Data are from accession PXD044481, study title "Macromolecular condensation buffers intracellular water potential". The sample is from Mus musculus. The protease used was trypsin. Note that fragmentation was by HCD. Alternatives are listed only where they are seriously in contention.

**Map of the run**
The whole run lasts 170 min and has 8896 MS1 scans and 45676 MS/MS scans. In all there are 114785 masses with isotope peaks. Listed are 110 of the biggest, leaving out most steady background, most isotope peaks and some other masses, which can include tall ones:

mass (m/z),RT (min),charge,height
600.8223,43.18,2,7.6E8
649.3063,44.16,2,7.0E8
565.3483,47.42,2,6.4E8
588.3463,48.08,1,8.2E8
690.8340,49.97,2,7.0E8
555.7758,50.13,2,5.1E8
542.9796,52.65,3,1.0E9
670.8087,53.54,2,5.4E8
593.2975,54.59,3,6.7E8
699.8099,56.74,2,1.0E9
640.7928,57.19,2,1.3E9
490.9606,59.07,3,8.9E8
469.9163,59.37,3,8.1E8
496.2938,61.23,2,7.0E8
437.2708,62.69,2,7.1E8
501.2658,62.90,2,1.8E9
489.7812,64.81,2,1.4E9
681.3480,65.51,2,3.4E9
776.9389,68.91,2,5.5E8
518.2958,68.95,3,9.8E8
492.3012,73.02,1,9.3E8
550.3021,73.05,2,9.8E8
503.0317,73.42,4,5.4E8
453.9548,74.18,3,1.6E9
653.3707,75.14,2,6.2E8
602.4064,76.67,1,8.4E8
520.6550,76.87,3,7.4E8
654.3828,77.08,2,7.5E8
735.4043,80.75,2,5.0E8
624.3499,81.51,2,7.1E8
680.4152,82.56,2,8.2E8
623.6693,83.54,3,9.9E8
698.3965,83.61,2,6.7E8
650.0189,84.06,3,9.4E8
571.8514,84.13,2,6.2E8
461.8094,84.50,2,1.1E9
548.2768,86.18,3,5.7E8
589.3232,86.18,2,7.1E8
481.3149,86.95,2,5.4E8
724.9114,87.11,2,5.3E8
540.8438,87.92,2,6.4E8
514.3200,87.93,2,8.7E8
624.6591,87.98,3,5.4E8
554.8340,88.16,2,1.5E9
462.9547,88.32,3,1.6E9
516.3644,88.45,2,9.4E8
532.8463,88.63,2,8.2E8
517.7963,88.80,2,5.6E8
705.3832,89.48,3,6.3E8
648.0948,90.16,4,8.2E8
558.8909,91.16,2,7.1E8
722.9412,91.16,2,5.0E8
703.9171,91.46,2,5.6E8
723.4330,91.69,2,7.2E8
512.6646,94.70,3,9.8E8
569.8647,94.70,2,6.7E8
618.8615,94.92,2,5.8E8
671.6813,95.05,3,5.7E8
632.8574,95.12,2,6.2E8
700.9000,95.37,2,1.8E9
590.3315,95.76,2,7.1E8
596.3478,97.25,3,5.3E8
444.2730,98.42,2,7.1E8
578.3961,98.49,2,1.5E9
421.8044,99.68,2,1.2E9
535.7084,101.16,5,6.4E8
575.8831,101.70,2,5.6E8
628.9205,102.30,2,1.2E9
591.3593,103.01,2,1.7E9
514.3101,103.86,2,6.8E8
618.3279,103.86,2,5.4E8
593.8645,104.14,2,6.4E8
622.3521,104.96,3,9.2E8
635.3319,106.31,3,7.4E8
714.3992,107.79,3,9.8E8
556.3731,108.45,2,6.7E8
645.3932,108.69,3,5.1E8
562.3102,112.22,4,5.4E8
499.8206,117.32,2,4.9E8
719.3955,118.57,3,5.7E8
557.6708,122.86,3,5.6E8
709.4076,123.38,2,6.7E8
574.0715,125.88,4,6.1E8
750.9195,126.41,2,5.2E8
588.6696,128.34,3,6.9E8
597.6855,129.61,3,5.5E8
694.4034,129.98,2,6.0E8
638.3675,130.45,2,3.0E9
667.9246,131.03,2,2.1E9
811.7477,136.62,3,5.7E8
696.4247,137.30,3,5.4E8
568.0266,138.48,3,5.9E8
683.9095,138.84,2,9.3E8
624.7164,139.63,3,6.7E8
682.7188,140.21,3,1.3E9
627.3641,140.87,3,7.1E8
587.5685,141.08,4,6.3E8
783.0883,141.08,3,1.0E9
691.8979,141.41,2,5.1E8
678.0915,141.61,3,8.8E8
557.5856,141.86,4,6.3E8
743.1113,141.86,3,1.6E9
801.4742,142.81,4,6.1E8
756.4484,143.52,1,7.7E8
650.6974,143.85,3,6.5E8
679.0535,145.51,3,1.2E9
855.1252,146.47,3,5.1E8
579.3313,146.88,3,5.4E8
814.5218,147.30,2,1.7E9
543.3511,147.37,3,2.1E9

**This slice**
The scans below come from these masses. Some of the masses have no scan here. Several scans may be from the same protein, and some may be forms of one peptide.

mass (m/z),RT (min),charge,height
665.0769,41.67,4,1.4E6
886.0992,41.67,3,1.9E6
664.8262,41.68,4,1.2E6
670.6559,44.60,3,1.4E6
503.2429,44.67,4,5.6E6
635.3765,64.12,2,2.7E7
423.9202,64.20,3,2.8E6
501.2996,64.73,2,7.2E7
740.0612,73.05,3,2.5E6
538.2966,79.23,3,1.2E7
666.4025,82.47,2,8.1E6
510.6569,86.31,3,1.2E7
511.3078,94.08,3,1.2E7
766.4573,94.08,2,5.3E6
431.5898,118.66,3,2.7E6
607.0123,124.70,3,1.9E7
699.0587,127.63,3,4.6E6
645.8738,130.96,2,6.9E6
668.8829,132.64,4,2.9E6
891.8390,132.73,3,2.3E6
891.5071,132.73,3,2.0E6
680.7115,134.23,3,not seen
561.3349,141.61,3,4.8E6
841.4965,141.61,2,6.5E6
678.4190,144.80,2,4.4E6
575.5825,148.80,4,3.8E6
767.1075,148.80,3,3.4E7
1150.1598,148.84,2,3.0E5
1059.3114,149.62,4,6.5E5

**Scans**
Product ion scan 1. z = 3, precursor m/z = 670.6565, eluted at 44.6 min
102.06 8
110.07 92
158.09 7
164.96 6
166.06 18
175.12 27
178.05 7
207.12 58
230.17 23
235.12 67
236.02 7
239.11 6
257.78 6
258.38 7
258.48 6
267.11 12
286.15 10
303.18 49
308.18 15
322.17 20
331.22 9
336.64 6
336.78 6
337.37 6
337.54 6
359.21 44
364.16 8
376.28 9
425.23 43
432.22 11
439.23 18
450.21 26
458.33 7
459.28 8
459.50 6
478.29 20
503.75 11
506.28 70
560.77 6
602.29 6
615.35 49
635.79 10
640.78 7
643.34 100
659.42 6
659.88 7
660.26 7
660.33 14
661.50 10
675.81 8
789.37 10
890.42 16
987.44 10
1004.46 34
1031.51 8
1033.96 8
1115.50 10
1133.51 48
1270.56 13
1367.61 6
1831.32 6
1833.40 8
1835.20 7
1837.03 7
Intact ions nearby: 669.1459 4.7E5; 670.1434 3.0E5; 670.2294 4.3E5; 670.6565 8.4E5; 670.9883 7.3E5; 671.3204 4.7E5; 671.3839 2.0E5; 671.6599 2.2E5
Marked peaks: 175.12 is y1; 303.18 is y2; 432.22 is y3; 660.33 is y5; 789.37 is y6; 890.42 is y7; 1004.46 is y8; 1133.51 is y9; 1270.56 is y10; 635.79 is y10++; 1367.61 is y11; 359.21 is b1; 506.28 is b2; 643.34 is b3; 322.17 is b3++; 439.23 is b5++; 503.75 is b6++; 560.77 is b7++; 675.81 is b9++; 158.09 is y1-NH3; 286.15 is y2-NH3; 987.44 is y8-NH3; 1115.50 is y9-H2O; 602.29 is b8-H2O++; 331.22 is a1; 478.29 is a2; 615.35 is a3; 207.12 is int. HP-CO; 235.12 is int. HP; 239.11 is int. HE-CO; 267.11 is int. HE; 364.16 is int. PHE; 102.06 is E immonium; 110.07 is H immonium; 230.17 is cleaved tag
Suggested sequence: (+229.16)-EFHPHENTEVEEQR (99%)

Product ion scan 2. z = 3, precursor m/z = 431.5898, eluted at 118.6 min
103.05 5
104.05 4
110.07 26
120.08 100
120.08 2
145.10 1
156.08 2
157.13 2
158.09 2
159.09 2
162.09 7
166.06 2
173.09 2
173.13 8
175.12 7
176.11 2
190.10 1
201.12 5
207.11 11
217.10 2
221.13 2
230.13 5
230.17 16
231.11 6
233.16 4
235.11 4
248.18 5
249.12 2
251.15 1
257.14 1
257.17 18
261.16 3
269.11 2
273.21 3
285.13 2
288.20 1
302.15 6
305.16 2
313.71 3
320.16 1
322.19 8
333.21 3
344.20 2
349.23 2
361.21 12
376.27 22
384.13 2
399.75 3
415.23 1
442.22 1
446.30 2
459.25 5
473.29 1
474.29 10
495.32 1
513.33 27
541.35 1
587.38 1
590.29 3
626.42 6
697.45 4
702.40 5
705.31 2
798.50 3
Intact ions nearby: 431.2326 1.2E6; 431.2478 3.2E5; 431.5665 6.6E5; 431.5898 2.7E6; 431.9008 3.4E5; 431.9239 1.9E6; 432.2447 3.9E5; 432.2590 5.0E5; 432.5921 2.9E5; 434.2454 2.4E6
Marked peaks: 376.27 is y1; 513.33 is y2; 257.17 is y2++; 626.42 is y3; 313.71 is y3++; 697.45 is y4; 349.23 is y4++; 798.50 is y5; 399.75 is y5++; 473.29 is y6++; 235.11 is b2; 459.25 is b8++; 495.32 is y2-H2O; 217.10 is b2-H2O; 207.11 is a2; 145.10 is int. TA-CO; 173.09 is int. TA; 173.13 is int. SL-CO; 201.12 is int. SL; 221.13 is int. FT-CO; 231.11 is int. FT-H2O; 233.16 is int. LF-CO; 249.12 is int. FT; 251.15 is int. IH; 261.16 is int. LF; 302.15 is int. FTA-H2O; 320.16 is int. FTA; 322.19 is int. AIH; 110.07 is H immonium; 120.08 is F immonium; 230.17 is cleaved tag
Suggested sequence: FSLFTAIHK(+229.16) (99%)

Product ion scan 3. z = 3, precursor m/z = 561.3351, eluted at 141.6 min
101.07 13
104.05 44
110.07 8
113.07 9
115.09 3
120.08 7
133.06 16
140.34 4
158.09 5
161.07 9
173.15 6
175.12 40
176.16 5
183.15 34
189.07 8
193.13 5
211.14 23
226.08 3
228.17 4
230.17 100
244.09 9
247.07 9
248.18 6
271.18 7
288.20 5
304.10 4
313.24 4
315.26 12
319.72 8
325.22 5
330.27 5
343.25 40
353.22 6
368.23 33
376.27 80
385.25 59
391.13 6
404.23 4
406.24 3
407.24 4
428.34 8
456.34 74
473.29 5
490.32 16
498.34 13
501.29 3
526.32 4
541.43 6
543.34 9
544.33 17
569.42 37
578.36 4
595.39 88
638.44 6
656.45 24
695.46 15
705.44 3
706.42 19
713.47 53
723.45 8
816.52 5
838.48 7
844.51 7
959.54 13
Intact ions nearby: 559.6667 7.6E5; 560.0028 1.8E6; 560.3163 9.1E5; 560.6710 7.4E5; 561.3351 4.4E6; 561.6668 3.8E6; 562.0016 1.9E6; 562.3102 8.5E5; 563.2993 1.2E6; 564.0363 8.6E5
Marked peaks: 175.12 is y1; 288.20 is y2; 385.25 is y3; 193.13 is y3++; 498.34 is y4; 595.39 is y5; 723.45 is y6; 838.48 is y7; 343.25 is b1; 456.34 is b2; 569.42 is b3; 656.45 is b4; 713.47 is b5; 844.51 is b6; 959.54 is b7; 158.09 is y1-NH3; 271.18 is y2-NH3; 368.23 is y3-NH3; 578.36 is y5-NH3; 706.42 is y6-NH3; 638.44 is b4-H2O; 695.46 is b5-H2O; 315.26 is a1; 428.34 is a2; 541.43 is a3; 816.52 is a6; 161.07 is int. GM-CO; 183.15 is int. PL-CO; 189.07 is int. GM; 211.14 is int. PL; 244.09 is int. DQ; 247.07 is int. MD; 304.10 is int. GMD; 391.13 is int. SGMD; 101.07 is Q immonium; 104.05 is M immonium; 230.17 is cleaved tag
Suggested sequence: (+229.16)-LLISGMDQPLPLR (99%)

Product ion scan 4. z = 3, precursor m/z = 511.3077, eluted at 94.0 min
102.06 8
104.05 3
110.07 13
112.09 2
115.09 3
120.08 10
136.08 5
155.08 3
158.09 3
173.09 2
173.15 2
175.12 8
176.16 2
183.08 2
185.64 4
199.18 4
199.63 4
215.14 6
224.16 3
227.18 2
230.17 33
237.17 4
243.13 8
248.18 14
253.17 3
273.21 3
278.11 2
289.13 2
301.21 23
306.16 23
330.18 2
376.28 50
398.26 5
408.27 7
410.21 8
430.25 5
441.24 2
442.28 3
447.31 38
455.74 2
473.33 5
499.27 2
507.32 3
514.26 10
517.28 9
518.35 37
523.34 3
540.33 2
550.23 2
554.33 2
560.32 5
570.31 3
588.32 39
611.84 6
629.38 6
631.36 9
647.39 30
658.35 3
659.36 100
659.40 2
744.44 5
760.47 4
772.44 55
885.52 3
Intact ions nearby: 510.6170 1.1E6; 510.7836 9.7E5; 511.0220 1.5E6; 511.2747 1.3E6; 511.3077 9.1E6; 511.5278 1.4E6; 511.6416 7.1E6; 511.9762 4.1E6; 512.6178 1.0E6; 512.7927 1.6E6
Marked peaks: 376.28 is y1; 447.31 is y2; 224.16 is y2++; 518.35 is y3; 647.39 is y4; 760.47 is y5; 301.21 is b1; 430.25 is b2; 517.28 is b3; 588.32 is b4; 659.36 is b5; 772.44 is b6; 885.52 is b7; 629.38 is y4-H2O; 499.27 is b3-H2O; 570.31 is b4-H2O; 273.21 is a1; 560.32 is a4; 631.36 is a5; 744.44 is a6; 199.18 is int. LI-CO; 215.14 is int. IE-CO; 227.18 is int. LI; 243.13 is int. IE; 102.06 is E immonium; 230.17 is cleaved tag
Suggested sequence: (+229.16)-AESAALIEAAK(+229.16) (99%)

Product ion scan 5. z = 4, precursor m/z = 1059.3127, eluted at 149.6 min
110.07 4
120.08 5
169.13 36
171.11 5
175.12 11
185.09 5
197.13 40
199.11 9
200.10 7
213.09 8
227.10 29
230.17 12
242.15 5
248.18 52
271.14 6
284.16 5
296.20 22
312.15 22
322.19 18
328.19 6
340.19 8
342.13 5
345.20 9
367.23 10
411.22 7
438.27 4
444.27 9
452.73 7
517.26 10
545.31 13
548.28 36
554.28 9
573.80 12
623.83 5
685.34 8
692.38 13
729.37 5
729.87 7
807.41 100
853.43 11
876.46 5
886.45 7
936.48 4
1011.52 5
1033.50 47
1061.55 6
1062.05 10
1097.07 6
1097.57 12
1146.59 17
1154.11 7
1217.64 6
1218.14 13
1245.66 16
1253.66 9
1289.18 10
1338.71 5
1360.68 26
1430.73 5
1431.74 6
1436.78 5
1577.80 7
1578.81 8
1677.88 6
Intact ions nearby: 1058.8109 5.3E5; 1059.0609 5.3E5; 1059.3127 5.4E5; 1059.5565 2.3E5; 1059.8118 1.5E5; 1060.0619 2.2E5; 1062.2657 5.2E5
Marked peaks: 175.12 is y1; 1011.52 is b14++; 1062.05 is b15++; 1097.57 is b16++; 110.07 is H immonium; 120.08 is F immonium; 230.17 is cleaved tag
Suggested sequence: (+229.16)-STIM(+15.99)AHLFSK(+229.16)PSC(+57.02)STASDAVLSALLSVFSRYVRR as its M+2 isotope (55%); or (+229.16)-DVALSSGSTLLYQVWHRPLHYRRGGGLHGGEVHPPR (5%); or other (40%)

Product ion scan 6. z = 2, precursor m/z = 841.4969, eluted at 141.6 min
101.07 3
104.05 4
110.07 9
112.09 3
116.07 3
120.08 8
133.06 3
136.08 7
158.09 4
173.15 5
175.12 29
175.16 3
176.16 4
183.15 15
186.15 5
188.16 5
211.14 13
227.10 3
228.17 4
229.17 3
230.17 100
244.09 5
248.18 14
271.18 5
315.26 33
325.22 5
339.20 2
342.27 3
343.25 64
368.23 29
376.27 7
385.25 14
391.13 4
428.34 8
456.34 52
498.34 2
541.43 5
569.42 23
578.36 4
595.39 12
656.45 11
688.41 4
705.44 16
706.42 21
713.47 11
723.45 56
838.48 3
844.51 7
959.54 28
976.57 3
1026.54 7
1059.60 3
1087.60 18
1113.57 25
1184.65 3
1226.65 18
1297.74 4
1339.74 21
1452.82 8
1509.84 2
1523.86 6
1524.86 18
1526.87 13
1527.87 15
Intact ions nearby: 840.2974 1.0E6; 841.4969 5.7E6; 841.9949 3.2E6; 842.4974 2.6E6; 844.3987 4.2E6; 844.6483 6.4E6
The same neutral mass as scan 3, in a different charge state and at about the same time. Recurring here: that scan's b6, b7, y1, y3, y4, y5, y6 and y7.
Marked peaks: 175.12 is y1; 385.25 is y3; 498.34 is y4; 595.39 is y5; 723.45 is y6; 838.48 is y7; 1026.54 is y9; 1113.57 is y10; 1226.65 is y11; 1339.74 is y12; 343.25 is b1; 456.34 is b2; 569.42 is b3; 656.45 is b4; 713.47 is b5; 844.51 is b6; 959.54 is b7; 1087.60 is b8; 1184.65 is b9; 1297.74 is b10; 158.09 is y1-NH3; 271.18 is y2-NH3; 368.23 is y3-NH3; 578.36 is y5-NH3; 706.42 is y6-NH3; 315.26 is a1; 428.34 is a2; 541.43 is a3; 1059.60 is a8; 183.15 is int. PL-CO; 211.14 is int. PL; 244.09 is int. DQ; 339.20 is int. QPL; 391.13 is int. SGMD; 101.07 is Q immonium; 104.05 is M immonium; 112.09 is R-NH3 immonium; 230.17 is cleaved tag
Suggested sequence: (+229.16)-LLISGMDQPLPLR (99%)

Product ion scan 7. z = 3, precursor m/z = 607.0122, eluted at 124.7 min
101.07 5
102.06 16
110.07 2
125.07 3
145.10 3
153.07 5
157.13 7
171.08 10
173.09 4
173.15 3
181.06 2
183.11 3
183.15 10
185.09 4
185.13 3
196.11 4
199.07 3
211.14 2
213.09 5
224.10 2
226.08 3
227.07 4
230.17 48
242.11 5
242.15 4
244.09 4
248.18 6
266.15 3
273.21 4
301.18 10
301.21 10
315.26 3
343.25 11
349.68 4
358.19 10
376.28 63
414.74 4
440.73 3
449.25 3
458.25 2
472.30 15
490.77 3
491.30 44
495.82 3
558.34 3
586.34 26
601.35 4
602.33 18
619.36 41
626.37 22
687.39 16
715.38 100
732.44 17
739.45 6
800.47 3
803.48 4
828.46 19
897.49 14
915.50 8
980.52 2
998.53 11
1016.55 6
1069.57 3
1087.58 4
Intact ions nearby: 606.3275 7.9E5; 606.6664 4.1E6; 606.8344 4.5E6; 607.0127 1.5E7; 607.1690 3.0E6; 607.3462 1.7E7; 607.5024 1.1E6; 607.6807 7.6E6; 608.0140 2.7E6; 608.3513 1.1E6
Marked peaks: 376.28 is y1; 491.30 is y2; 619.36 is y3; 732.44 is y4; 803.48 is y5; 343.25 is b1; 472.30 is b2; 586.34 is b3; 715.38 is b4; 828.46 is b5; 915.50 is b6; 1016.55 is b7; 1087.58 is b8; 601.35 is y3-H2O; 602.33 is y3-NH3; 301.18 is y3-H2O++; 897.49 is b6-H2O; 998.53 is b7-H2O; 1069.57 is b8-H2O; 315.26 is a1; 558.34 is a3; 687.39 is a4; 800.47 is a5; 145.10 is int. TA-CO; 157.13 is int. AL-CO; 173.09 is int. TA; 185.13 is int. AL; 226.08 is int. EN-H2O; 242.15 is int. LQ; 244.09 is int. EN; 101.07 is Q immonium; 102.06 is E immonium; 230.17 is cleaved tag
Suggested sequence: (+229.16)-LENELSTALQDK(+229.16) (99%)

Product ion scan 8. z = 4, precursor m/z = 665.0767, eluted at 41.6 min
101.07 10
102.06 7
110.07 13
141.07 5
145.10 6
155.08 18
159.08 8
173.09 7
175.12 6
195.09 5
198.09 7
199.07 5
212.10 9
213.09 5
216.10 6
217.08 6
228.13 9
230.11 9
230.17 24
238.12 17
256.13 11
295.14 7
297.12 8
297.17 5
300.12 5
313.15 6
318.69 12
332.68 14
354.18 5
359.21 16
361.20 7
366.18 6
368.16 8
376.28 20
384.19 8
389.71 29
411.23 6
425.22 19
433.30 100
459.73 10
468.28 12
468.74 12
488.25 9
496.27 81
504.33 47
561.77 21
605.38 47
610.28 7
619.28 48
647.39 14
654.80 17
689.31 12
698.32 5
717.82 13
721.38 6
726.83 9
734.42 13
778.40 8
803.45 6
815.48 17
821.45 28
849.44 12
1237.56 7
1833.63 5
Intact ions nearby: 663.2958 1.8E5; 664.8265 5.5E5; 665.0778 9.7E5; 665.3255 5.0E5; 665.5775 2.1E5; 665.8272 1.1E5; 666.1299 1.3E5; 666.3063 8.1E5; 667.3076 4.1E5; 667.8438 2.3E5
Marked peaks: 376.28 is y1; 433.30 is y2; 504.33 is y3; 605.38 is y4; 734.42 is y5; 821.45 is y6; 359.21 is b1; 496.27 is b2; 297.17 is b3++; 332.68 is b4++; 721.38 is b5; 361.20 is b5++; 778.40 is b6; 389.71 is b6++; 849.44 is b7; 425.22 is b7++; 468.74 is b8++; 561.77 is b10++; 1237.56 is b11; 619.28 is b11++; 654.80 is b12++; 698.32 is b13++; 726.83 is b14++; 803.45 is y6-H2O; 459.73 is b8-H2O++; 488.25 is b9-H2O++; 610.28 is b11-H2O++; 689.31 is b13-H2O++; 717.82 is b14-H2O++; 468.28 is a2; 141.07 is int. AS-H2O; 145.10 is int. TA-CO; 155.08 is int. GP; 159.08 is int. AS; 173.09 is int. TA; 198.09 is int. QS-H2O; 199.07 is int. SE-H2O; 212.10 is int. GPG; 216.10 is int. QS; 217.08 is int. SE; 230.11 is int. TQ; 238.12 is int. PGT-H2O; 256.13 is int. PGT; 313.15 is int. ASGP; 354.18 is int. PAGGA; 384.19 is int. PGTQ; 101.07 is Q immonium; 102.06 is E immonium; 110.07 is H immonium; 230.17 is cleaved tag
Suggested sequence: (+229.16)-EHPAGGASGEDASGPGTQSETAGK(+229.16) as its M+1 isotope (99%)

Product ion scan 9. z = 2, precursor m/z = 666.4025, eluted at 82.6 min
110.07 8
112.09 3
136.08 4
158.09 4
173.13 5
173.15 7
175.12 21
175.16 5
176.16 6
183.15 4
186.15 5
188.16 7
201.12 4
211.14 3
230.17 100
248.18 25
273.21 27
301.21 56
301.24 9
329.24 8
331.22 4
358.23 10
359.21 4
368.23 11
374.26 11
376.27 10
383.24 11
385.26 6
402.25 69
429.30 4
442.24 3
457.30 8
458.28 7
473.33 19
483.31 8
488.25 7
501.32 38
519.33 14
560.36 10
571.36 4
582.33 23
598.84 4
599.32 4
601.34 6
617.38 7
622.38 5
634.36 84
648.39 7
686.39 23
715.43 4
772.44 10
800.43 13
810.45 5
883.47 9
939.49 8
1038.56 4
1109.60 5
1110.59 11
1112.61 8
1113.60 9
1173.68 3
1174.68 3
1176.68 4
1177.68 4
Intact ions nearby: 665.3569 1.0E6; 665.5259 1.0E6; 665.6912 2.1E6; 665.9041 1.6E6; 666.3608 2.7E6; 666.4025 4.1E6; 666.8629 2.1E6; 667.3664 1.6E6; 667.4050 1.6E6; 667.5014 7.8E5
Marked peaks: 376.27 is y1; 560.36 is y3; 617.38 is y4; 359.21 is b1; 488.25 is b2; 601.34 is b3; 331.22 is a1; 230.17 is cleaved tag
Suggested sequence: (+229.16)-EELLGPSK(+229.16) as its M+1 isotope (75%); or (+229.16)-EVIDK(+229.16)NR (10%); or other (15%)

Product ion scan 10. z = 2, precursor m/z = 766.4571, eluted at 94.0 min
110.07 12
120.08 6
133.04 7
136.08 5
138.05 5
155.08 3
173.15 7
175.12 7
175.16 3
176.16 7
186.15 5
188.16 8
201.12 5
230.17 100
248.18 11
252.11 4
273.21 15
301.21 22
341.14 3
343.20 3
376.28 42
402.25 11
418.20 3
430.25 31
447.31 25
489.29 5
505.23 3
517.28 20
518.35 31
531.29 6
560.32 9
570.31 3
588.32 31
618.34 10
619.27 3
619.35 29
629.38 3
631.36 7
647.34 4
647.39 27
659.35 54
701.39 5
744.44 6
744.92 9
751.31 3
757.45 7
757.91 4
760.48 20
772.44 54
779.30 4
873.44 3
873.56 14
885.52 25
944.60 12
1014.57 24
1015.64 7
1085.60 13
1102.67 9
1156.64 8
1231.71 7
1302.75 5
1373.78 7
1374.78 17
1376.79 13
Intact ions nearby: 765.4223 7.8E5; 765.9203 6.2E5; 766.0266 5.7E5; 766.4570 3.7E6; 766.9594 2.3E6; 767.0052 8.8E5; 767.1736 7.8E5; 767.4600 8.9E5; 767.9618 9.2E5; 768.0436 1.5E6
The same neutral mass as scan 4, at another charge and at about the same time. Shared peaks include that scan's b5, b6, b7, y1, y2, y3, y4 and y5.
Marked peaks: 376.28 is y1; 447.31 is y2; 518.35 is y3; 647.39 is y4; 760.48 is y5; 873.56 is y6; 944.60 is y7; 1015.64 is y8; 1102.67 is y9; 1231.71 is y10; 301.21 is b1; 430.25 is b2; 517.28 is b3; 588.32 is b4; 659.35 is b5; 772.44 is b6; 885.52 is b7; 1014.57 is b8; 1085.60 is b9; 1156.64 is b10; 629.38 is y4-H2O; 570.31 is b4-H2O; 273.21 is a1; 402.25 is a2; 489.29 is a3; 560.32 is a4; 631.36 is a5; 744.44 is a6; 757.45 is precursor-H2O++; 343.20 is int. SAAL; 230.17 is cleaved tag
Suggested sequence: (+229.16)-AESAALIEAAK(+229.16) (99%)

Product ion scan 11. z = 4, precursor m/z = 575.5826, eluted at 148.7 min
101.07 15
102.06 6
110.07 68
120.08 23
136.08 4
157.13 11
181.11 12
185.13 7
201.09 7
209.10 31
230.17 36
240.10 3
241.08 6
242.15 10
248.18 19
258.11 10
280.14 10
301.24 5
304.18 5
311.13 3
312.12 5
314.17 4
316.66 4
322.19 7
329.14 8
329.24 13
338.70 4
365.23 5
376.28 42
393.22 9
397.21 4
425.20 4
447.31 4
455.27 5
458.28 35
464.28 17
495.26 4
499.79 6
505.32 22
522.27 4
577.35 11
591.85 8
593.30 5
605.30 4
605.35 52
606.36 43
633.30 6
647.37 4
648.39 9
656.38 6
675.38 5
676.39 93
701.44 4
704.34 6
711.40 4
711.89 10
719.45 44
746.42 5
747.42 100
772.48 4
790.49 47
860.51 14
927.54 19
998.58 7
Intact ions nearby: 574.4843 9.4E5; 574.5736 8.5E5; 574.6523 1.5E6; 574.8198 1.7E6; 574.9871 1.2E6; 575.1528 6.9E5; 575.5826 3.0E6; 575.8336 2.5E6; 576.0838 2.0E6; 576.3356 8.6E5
Marked peaks: 376.28 is y1; 505.32 is y2; 606.36 is y3; 719.45 is y4; 790.49 is y5; 927.54 is y6; 464.28 is y6++; 998.58 is y7; 499.79 is y7++; 591.85 is y9++; 656.38 is y10++; 329.24 is b1; 458.28 is b2; 605.35 is b3; 676.39 is b4; 747.42 is b5; 860.51 is b6; 701.44 is y4-H2O; 772.48 is y5-H2O; 455.27 is y6-H2O++; 647.37 is y10-H2O++; 711.40 is y11-H2O++; 711.89 is y11-NH3++; 746.42 is b12-H2O++; 301.24 is a1; 577.35 is a3; 648.39 is a4; 157.13 is int. AL-CO; 181.11 is int. AH-CO; 185.13 is int. AL; 201.09 is int. EA; 209.10 is int. AH; 240.10 is int. QE-H2O; 242.15 is int. LQ; 258.11 is int. QE; 280.14 is int. AHA; 311.13 is int. QEA-H2O; 314.17 is int. EAL; 322.19 is int. LAH; 329.14 is int. QEA; 393.22 is int. ALAH; 101.07 is Q immonium; 102.06 is E immonium; 110.07 is H immonium; 120.08 is F immonium; 230.17 is cleaved tag
Suggested sequence: (+229.16)-VEFAALQEALAHALTEK(+229.16) (99%)

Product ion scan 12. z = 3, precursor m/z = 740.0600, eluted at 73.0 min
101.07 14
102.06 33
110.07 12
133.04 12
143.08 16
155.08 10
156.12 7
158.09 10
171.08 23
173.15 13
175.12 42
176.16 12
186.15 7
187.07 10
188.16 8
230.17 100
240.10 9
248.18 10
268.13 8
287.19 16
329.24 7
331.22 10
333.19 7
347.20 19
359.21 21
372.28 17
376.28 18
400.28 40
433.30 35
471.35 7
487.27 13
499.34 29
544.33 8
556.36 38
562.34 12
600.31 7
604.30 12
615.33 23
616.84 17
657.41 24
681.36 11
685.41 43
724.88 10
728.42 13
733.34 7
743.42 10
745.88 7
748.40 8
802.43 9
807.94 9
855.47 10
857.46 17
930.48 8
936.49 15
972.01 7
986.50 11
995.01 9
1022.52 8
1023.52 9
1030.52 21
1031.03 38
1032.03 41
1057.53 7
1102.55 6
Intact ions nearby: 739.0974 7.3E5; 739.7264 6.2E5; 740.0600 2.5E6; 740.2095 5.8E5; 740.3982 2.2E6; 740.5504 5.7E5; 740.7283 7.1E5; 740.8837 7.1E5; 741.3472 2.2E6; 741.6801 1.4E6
Marked peaks: 175.12 is y1; 347.20 is y3; 604.30 is y5; 733.34 is y6; 616.84 is y9++; 681.36 is y10++; 745.88 is y11++; 802.43 is y12++; 930.48 is y14++; 359.21 is b1; 487.27 is b2; 615.33 is b3; 728.42 is b4; 857.46 is b5; 986.50 is b6; 1057.53 is b7; 743.42 is b9++; 807.94 is b10++; 936.49 is b12++; 972.01 is b13++; 158.09 is y1-NH3; 331.22 is a1; 101.07 is Q immonium; 102.06 is E immonium; 230.17 is cleaved tag
Suggested sequence: (+229.16)-EQQLEEAAK(+229.16)EQEATR (99%)

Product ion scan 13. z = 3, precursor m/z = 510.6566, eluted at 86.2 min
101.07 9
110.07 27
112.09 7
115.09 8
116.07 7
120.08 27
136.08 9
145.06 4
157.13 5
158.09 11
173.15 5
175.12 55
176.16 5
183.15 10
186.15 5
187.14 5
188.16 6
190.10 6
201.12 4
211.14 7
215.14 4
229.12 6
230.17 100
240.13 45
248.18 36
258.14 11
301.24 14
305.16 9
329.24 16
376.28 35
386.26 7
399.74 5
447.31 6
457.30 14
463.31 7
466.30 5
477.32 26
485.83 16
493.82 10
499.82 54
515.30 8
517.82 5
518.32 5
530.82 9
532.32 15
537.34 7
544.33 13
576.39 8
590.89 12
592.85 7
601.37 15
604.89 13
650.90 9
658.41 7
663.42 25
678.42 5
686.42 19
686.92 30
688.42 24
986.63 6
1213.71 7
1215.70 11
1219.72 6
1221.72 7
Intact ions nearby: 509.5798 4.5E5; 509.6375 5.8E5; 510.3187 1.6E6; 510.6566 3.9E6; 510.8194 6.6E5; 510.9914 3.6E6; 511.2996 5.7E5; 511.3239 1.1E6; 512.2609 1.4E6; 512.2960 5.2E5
Marked peaks: 175.12 is y1; 532.32 is y4; 986.63 is y6; 493.82 is y6++; 537.34 is y7++; 601.37 is y8++; 329.24 is b1; 457.30 is b2; 544.33 is b3; 499.82 is b5++; 604.89 is b7++; 158.09 is y1-NH3; 305.16 is y2-NH3; 515.30 is y4-NH3; 592.85 is y8-NH3++; 301.24 is a1; 101.07 is Q immonium; 112.09 is R-NH3 immonium; 120.08 is F immonium; 230.17 is cleaved tag
Suggested sequence: (+229.16)-VQSPK(+229.16)PLFR (99%)

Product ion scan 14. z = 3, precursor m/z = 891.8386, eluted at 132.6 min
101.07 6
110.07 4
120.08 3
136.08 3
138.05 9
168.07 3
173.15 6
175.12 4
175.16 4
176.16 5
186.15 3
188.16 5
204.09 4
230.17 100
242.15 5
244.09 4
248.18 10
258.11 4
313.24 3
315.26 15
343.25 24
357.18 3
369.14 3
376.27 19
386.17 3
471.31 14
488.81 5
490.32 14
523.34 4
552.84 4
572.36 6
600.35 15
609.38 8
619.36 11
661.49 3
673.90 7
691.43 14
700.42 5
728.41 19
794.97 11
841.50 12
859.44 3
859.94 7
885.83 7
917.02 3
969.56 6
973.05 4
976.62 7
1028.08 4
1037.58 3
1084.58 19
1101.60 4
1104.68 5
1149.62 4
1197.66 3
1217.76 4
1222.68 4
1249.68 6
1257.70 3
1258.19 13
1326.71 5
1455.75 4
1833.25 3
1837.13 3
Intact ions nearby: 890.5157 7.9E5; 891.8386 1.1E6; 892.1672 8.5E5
Marked peaks: 376.27 is y1; 490.32 is y2; 619.36 is y3; 976.62 is y4; 488.81 is y4++; 1104.68 is y5; 552.84 is y5++; 1217.76 is y6; 609.38 is y6++; 673.90 is y7++; 794.97 is y9++; 973.05 is y12++; 1101.60 is y14++; 343.25 is b1; 471.31 is b2; 600.35 is b3; 728.41 is b4; 841.50 is b5; 969.56 is b6; 1084.58 is b7; 1197.66 is b8; 1326.71 is b9; 1455.75 is b10; 1028.08 is y13-H2O++; 315.26 is a1; 572.36 is a3; 700.42 is a4; 885.83 is precursor-NH3+++; 242.15 is int. QL; 244.09 is int. QD; 258.11 is int. QE; 357.18 is int. LQD; 386.17 is int. QEQ; 101.07 is Q immonium; 230.17 is cleaved tag
Suggested sequence: (+229.16)-LQEQLQDLEELQK(+229.16)ENK(+229.16) as its M+1 isotope (99%)

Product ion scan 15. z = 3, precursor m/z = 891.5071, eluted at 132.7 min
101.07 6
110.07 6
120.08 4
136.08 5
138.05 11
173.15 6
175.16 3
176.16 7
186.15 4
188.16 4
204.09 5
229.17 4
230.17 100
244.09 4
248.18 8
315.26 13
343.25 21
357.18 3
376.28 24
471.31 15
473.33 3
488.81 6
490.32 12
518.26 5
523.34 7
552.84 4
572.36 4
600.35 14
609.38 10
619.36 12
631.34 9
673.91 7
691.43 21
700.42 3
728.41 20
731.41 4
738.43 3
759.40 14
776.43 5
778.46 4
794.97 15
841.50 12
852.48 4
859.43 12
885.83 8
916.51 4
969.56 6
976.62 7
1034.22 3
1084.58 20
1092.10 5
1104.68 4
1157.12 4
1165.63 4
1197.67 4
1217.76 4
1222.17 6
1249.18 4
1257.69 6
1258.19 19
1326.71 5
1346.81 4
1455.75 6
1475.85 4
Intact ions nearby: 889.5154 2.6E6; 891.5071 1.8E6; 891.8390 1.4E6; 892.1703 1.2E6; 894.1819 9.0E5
Marked peaks: 376.28 is y1; 490.32 is y2; 619.36 is y3; 976.62 is y4; 488.81 is y4++; 1104.68 is y5; 552.84 is y5++; 1217.76 is y6; 609.38 is y6++; 1346.81 is y7; 673.91 is y7++; 1475.85 is y8; 738.43 is y8++; 794.97 is y9++; 852.48 is y10++; 916.51 is y11++; 1165.63 is y15++; 343.25 is b1; 471.31 is b2; 600.35 is b3; 728.41 is b4; 841.50 is b5; 969.56 is b6; 1084.58 is b7; 1197.67 is b8; 1326.71 is b9; 1455.75 is b10; 1092.10 is b14++; 1157.12 is y15-NH3++; 315.26 is a1; 572.36 is a3; 700.42 is a4; 885.83 is precursor-NH3+++; 244.09 is int. QD; 357.18 is int. LQD; 101.07 is Q immonium; 230.17 is cleaved tag
Suggested sequence: (+229.16)-LQEQLQDLEELQK(+229.16)ENK(+229.16) (99%)

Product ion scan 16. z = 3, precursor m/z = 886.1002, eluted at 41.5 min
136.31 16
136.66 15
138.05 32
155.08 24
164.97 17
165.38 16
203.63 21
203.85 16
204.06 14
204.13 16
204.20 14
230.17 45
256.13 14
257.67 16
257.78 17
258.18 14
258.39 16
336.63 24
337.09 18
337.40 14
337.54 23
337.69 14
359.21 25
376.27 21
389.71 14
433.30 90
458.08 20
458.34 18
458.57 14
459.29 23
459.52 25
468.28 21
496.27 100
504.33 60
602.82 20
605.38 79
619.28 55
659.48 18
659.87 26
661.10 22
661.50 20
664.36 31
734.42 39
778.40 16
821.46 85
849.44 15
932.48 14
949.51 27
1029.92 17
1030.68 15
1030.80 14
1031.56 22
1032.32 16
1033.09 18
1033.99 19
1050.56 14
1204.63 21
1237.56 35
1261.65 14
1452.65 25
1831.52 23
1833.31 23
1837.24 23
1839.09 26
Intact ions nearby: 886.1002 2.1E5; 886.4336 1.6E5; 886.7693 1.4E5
Marked peaks: 376.27 is y1; 433.30 is y2; 504.33 is y3; 605.38 is y4; 734.42 is y5; 821.46 is y6; 949.51 is y7; 1050.56 is y8; 1204.63 is y10; 602.82 is y10++; 1261.65 is y11; 359.21 is b1; 496.27 is b2; 664.36 is b4; 778.40 is b6; 389.71 is b6++; 849.44 is b7; 1237.56 is b11; 619.28 is b11++; 1452.65 is b14; 932.48 is y7-NH3; 468.28 is a2; 155.08 is int. GP; 256.13 is int. PGT; 230.17 is cleaved tag
Suggested sequence: (+229.16)-EHPAGGASGEDASGPGTQSETAGK(+229.16) (99%)

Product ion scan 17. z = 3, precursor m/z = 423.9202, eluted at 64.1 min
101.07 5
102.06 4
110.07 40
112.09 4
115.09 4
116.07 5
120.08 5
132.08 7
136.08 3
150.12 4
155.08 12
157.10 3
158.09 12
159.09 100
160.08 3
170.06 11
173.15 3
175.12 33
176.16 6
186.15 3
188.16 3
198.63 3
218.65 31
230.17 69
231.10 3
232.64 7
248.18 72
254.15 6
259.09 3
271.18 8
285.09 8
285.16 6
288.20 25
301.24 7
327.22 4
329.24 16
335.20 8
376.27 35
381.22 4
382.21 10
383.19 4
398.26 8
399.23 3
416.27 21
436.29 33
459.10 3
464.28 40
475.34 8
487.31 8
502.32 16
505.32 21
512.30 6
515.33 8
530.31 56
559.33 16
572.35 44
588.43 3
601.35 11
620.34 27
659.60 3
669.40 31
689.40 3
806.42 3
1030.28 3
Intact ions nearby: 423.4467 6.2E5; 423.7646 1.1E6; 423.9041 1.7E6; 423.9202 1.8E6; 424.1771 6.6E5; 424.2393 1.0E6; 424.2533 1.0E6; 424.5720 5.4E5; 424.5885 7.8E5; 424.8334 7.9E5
Marked peaks: 175.12 is y1; 288.20 is y2; 515.33 is y4; 572.35 is y5; 669.40 is y6; 335.20 is y6++; 329.24 is b1; 416.27 is b2; 530.31 is b3; 601.35 is b4; 158.09 is y1-NH3; 271.18 is y2-NH3; 399.23 is y3-NH3; 398.26 is b2-H2O; 512.30 is b3-H2O; 301.24 is a1; 502.32 is a3; 254.15 is int. PGV; 285.16 is int. GVQ; 382.21 is int. PGVQ; 101.07 is Q immonium; 112.09 is R-NH3 immonium; 230.17 is cleaved tag
Suggested sequence: (+229.16)-VSNAPGVQIR (99%)

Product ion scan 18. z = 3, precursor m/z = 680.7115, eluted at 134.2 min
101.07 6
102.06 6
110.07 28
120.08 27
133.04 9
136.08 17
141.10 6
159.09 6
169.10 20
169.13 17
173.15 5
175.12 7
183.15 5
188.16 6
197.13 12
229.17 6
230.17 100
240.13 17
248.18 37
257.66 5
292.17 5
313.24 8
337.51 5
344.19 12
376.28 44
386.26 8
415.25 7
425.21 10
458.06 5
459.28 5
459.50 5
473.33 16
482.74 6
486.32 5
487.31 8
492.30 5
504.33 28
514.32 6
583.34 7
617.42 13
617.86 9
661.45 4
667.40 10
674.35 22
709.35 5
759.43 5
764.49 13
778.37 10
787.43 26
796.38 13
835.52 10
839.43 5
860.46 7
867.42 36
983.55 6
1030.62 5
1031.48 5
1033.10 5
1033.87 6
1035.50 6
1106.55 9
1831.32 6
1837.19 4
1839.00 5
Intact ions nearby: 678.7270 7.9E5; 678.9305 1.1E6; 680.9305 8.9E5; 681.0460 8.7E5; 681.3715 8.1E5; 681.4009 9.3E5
Marked peaks: 376.28 is y1; 504.33 is y2; 617.42 is y3; 764.49 is y4; 835.52 is y5; 492.30 is b2; 709.35 is b4; 796.38 is b5; 867.42 is b6; 1035.50 is b8; 1106.55 is b9; 486.32 is y2-H2O; 487.31 is y2-NH3; 778.37 is b5-H2O; 839.43 is a6; 240.13 is int. APA; 101.07 is Q immonium; 120.08 is F immonium; 133.04 is C(cam) immonium; 136.08 is Y immonium; 230.17 is cleaved tag
Suggested sequence: (+229.16)-YVGC(+57.02)SAPAAVAFLQK(+229.16) (90%)

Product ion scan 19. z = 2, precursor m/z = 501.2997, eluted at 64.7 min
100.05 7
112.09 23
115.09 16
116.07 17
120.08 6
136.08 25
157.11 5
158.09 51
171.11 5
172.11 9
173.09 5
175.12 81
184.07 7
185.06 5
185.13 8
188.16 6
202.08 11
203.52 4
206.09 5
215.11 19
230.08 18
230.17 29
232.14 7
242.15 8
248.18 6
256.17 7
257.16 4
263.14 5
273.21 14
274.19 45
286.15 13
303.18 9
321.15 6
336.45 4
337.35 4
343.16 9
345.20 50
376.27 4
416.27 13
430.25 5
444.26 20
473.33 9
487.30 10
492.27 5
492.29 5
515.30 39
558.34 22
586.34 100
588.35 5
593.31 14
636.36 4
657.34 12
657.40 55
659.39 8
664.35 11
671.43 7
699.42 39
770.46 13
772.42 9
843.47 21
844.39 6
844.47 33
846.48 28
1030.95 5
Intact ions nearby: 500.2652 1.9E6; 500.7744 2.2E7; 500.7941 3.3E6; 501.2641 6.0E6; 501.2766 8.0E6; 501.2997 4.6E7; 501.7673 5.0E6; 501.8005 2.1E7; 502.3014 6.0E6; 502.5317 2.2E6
Marked peaks: 175.12 is y1; 232.14 is y2; 303.18 is y3; 487.30 is y5; 558.34 is y6; 657.40 is y7; 345.20 is b1; 444.26 is b2; 515.30 is b3; 586.34 is b4; 699.42 is b5; 770.46 is b6; 157.11 is y1-H2O; 158.09 is y1-NH3; 215.11 is y2-NH3; 286.15 is y3-NH3; 671.43 is a5; 492.29 is precursor-H2O++; 171.11 is int. VA; 185.13 is int. AL; 242.15 is int. VAA; 256.17 is int. AAL; 112.09 is R-NH3 immonium; 230.17 is cleaved tag
Suggested sequence: (+229.16)-DVAALAGR (99%)

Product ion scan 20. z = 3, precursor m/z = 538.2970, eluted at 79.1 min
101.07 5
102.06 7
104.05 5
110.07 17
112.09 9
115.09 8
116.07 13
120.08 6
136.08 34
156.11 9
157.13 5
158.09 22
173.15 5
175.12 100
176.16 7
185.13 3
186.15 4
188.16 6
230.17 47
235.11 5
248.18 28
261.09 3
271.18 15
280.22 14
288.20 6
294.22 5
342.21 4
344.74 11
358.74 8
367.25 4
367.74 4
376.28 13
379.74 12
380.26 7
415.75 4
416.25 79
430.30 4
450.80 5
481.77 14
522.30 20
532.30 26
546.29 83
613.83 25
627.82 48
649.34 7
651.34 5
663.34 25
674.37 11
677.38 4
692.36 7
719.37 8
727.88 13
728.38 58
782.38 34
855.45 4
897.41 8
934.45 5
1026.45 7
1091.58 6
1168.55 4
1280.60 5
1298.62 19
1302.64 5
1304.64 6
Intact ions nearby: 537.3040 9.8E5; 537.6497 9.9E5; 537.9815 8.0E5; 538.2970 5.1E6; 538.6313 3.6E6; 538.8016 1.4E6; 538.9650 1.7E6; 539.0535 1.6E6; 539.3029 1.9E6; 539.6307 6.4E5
Marked peaks: 175.12 is y1; 288.20 is y2; 522.30 is y4; 651.34 is y5; 782.38 is y6; 897.41 is y7; 1026.45 is y8; 294.22 is b1++; 358.74 is b2++; 416.25 is b3++; 481.77 is b4++; 1091.58 is b5; 546.29 is b5++; 627.82 is b6++; 663.34 is b7++; 158.09 is y1-NH3; 271.18 is y2-NH3; 342.21 is y3-NH3; 532.30 is precursor-H2O+++; 157.13 is int. AL-CO; 185.13 is int. AL; 235.11 is int. YA; 261.09 is int. ME; 102.06 is E immonium; 104.05 is M immonium; 112.09 is R-NH3 immonium; 136.08 is Y immonium; 230.17 is cleaved tag
Suggested sequence: (+229.16)-K(+229.16)EDMEYALR (99%)

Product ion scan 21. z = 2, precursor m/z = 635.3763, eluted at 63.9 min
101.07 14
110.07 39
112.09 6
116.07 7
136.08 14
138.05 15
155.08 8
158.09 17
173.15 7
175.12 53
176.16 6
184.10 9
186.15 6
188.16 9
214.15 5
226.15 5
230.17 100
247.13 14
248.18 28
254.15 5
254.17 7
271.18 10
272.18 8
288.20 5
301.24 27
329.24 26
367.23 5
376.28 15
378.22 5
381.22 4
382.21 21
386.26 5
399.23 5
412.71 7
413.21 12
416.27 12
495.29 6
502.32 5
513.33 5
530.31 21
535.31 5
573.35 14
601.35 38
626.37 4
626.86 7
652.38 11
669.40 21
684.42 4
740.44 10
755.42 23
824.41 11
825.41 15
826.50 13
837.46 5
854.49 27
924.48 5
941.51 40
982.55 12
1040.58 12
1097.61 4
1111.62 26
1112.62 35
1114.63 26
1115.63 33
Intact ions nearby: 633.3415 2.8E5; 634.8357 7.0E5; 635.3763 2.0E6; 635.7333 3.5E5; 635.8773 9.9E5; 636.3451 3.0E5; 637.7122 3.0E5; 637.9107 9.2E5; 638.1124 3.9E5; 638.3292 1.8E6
Same neutral mass as scan 17, at another charge and at about the same time. The peaks in common include scan 17's b1, b2, b3, b4, y1, y2 and y6.
Marked peaks: 175.12 is y1; 288.20 is y2; 669.40 is y6; 740.44 is y7; 941.51 is y9; 329.24 is b1; 416.27 is b2; 530.31 is b3; 601.35 is b4; 755.42 is b6; 854.49 is b7; 982.55 is b8; 158.09 is y1-NH3; 271.18 is y2-NH3; 399.23 is y3-NH3; 652.38 is y6-NH3; 924.48 is y9-NH3; 301.24 is a1; 502.32 is a3; 573.35 is a4; 826.50 is a7; 626.37 is precursor-H2O++; 626.86 is precursor-NH3++; 254.15 is int. PGV; 382.21 is int. PGVQ; 495.29 is int. PGVQI; 101.07 is Q immonium; 112.09 is R-NH3 immonium; 230.17 is cleaved tag
Suggested sequence: (+229.16)-VSNAPGVQIR (99%)

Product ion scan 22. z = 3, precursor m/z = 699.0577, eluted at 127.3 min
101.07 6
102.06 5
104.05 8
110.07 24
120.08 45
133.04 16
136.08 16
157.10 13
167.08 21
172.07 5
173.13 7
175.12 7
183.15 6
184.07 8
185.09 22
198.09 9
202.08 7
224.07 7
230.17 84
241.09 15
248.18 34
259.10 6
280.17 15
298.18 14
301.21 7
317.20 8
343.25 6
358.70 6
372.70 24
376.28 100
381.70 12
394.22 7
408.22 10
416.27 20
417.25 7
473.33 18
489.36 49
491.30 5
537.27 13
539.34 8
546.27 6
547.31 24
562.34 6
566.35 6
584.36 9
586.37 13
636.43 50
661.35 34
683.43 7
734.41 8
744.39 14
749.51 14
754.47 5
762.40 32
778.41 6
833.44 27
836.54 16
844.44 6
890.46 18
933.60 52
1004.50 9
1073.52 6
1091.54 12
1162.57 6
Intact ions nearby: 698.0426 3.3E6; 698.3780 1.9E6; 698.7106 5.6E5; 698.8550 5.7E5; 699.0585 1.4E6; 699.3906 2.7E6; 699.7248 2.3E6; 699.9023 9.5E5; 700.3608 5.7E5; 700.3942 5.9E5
Marked peaks: 376.28 is y1; 489.36 is y2; 636.43 is y3; 749.51 is y4; 836.54 is y5; 933.60 is y6; 317.20 is b1; 416.27 is b2; 547.31 is b3; 661.35 is b4; 762.40 is b5; 833.44 is b6; 890.46 is b7; 1004.50 is b8; 1091.54 is b9; 1162.57 is b10; 744.39 is b5-H2O; 1073.52 is b9-H2O; 734.41 is a5; 157.10 is int. PS-CO; 167.08 is int. PS-H2O; 172.07 is int. GN; 184.07 is int. NS-H2O; 185.09 is int. PS; 202.08 is int. NS; 241.09 is int. GNS-H2O; 259.10 is int. GNS; 280.17 is int. PSL-H2O; 298.18 is int. PSL; 104.05 is M immonium; 120.08 is F immonium; 230.17 is cleaved tag
Suggested sequence: (+229.16)-SVMNTAGNSAPSLFLK(+229.16) (99%)

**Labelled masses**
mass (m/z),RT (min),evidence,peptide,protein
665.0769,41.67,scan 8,(+229.16)-EHPAGGASGEDASGPGTQSETAGK(+229.16) as its M+1 isotope,Numa1
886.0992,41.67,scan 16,(+229.16)-EHPAGGASGEDASGPGTQSETAGK(+229.16),Numa1
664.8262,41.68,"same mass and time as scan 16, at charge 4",(+229.16)-EHPAGGASGEDASGPGTQSETAGK(+229.16),Numa1
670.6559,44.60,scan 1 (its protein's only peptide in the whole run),(+229.16)-EFHPHENTEVEEQR,Parp4 (rests on one peptide)
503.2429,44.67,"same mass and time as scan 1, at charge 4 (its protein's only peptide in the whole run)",(+229.16)-EFHPHENTEVEEQR,Parp4 (rests on one peptide)
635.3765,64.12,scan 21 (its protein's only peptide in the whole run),(+229.16)-VSNAPGVQIR,Lcat (rests on one peptide)
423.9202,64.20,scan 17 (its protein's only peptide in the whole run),(+229.16)-VSNAPGVQIR,Lcat (rests on one peptide)
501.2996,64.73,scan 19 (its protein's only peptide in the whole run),(+229.16)-DVAALAGR,Bloc1s3 (rests on one peptide)
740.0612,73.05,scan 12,(+229.16)-EQQLEEAAK(+229.16)EQEATR,Numa1
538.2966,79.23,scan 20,(+229.16)-K(+229.16)EDMEYALR,Srsf9
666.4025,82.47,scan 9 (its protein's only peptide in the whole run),(+229.16)-EELLGPSK(+229.16) as its M+1 isotope (uncertain),"Ints1, if the peptide is right (rests on one peptide)"
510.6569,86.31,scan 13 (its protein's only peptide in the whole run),(+229.16)-VQSPK(+229.16)PLFR,Pcyox1l (rests on one peptide)
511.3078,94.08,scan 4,(+229.16)-AESAALIEAAK(+229.16),Cnot10
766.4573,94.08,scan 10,(+229.16)-AESAALIEAAK(+229.16),Cnot10
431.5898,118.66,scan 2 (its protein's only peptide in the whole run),FSLFTAIHK(+229.16),Gmpr2 (rests on one peptide)
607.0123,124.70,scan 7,(+229.16)-LENELSTALQDK(+229.16),Numa1
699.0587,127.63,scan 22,(+229.16)-SVMNTAGNSAPSLFLK(+229.16),Cnot10
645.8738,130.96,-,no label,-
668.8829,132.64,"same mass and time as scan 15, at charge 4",(+229.16)-LQEQLQDLEELQK(+229.16)ENK(+229.16),Numa1
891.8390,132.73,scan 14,(+229.16)-LQEQLQDLEELQK(+229.16)ENK(+229.16) as its M+1 isotope,Numa1
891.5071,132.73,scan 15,(+229.16)-LQEQLQDLEELQK(+229.16)ENK(+229.16),Numa1
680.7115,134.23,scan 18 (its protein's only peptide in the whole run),(+229.16)-YVGC(+57.02)SAPAAVAFLQK(+229.16),Ints1 (rests on one peptide)
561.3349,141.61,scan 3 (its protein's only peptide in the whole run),(+229.16)-LLISGMDQPLPLR,Sting1 (rests on one peptide)
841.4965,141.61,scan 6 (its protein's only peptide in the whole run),(+229.16)-LLISGMDQPLPLR,Sting1 (rests on one peptide)
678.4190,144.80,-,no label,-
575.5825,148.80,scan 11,(+229.16)-VEFAALQEALAHALTEK(+229.16),Numa1
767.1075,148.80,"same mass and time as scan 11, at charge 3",(+229.16)-VEFAALQEALAHALTEK(+229.16),Numa1
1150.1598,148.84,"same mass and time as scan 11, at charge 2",(+229.16)-VEFAALQEALAHALTEK(+229.16),Numa1
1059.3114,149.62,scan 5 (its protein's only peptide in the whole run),(+229.16)-STIM(+15.99)AHLFSK(+229.16)PSC(+57.02)STASDAVLSALLSVFSRYVRR as its M+2 isotope (uncertain),"Ints1, if the peptide is right (rests on one peptide)"

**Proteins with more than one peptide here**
- Scans 4, 10 and 22: 2 peptides of CCR4-NOT transcription complex subunit 10 (Cnot10, Q8BH15). These scans cover residues 205-215 and 241-256 of its 744 residues.
- Scans 7, 8, 11, 12, 14, 15 and 16: 5 peptides of Nuclear mitotic apparatus protein 1 (Numa1, E9Q7G0). These scans cover residues 360-371, 558-572, 1030-1046, 1087-1110 and 1613-1628 of its 2094 residues.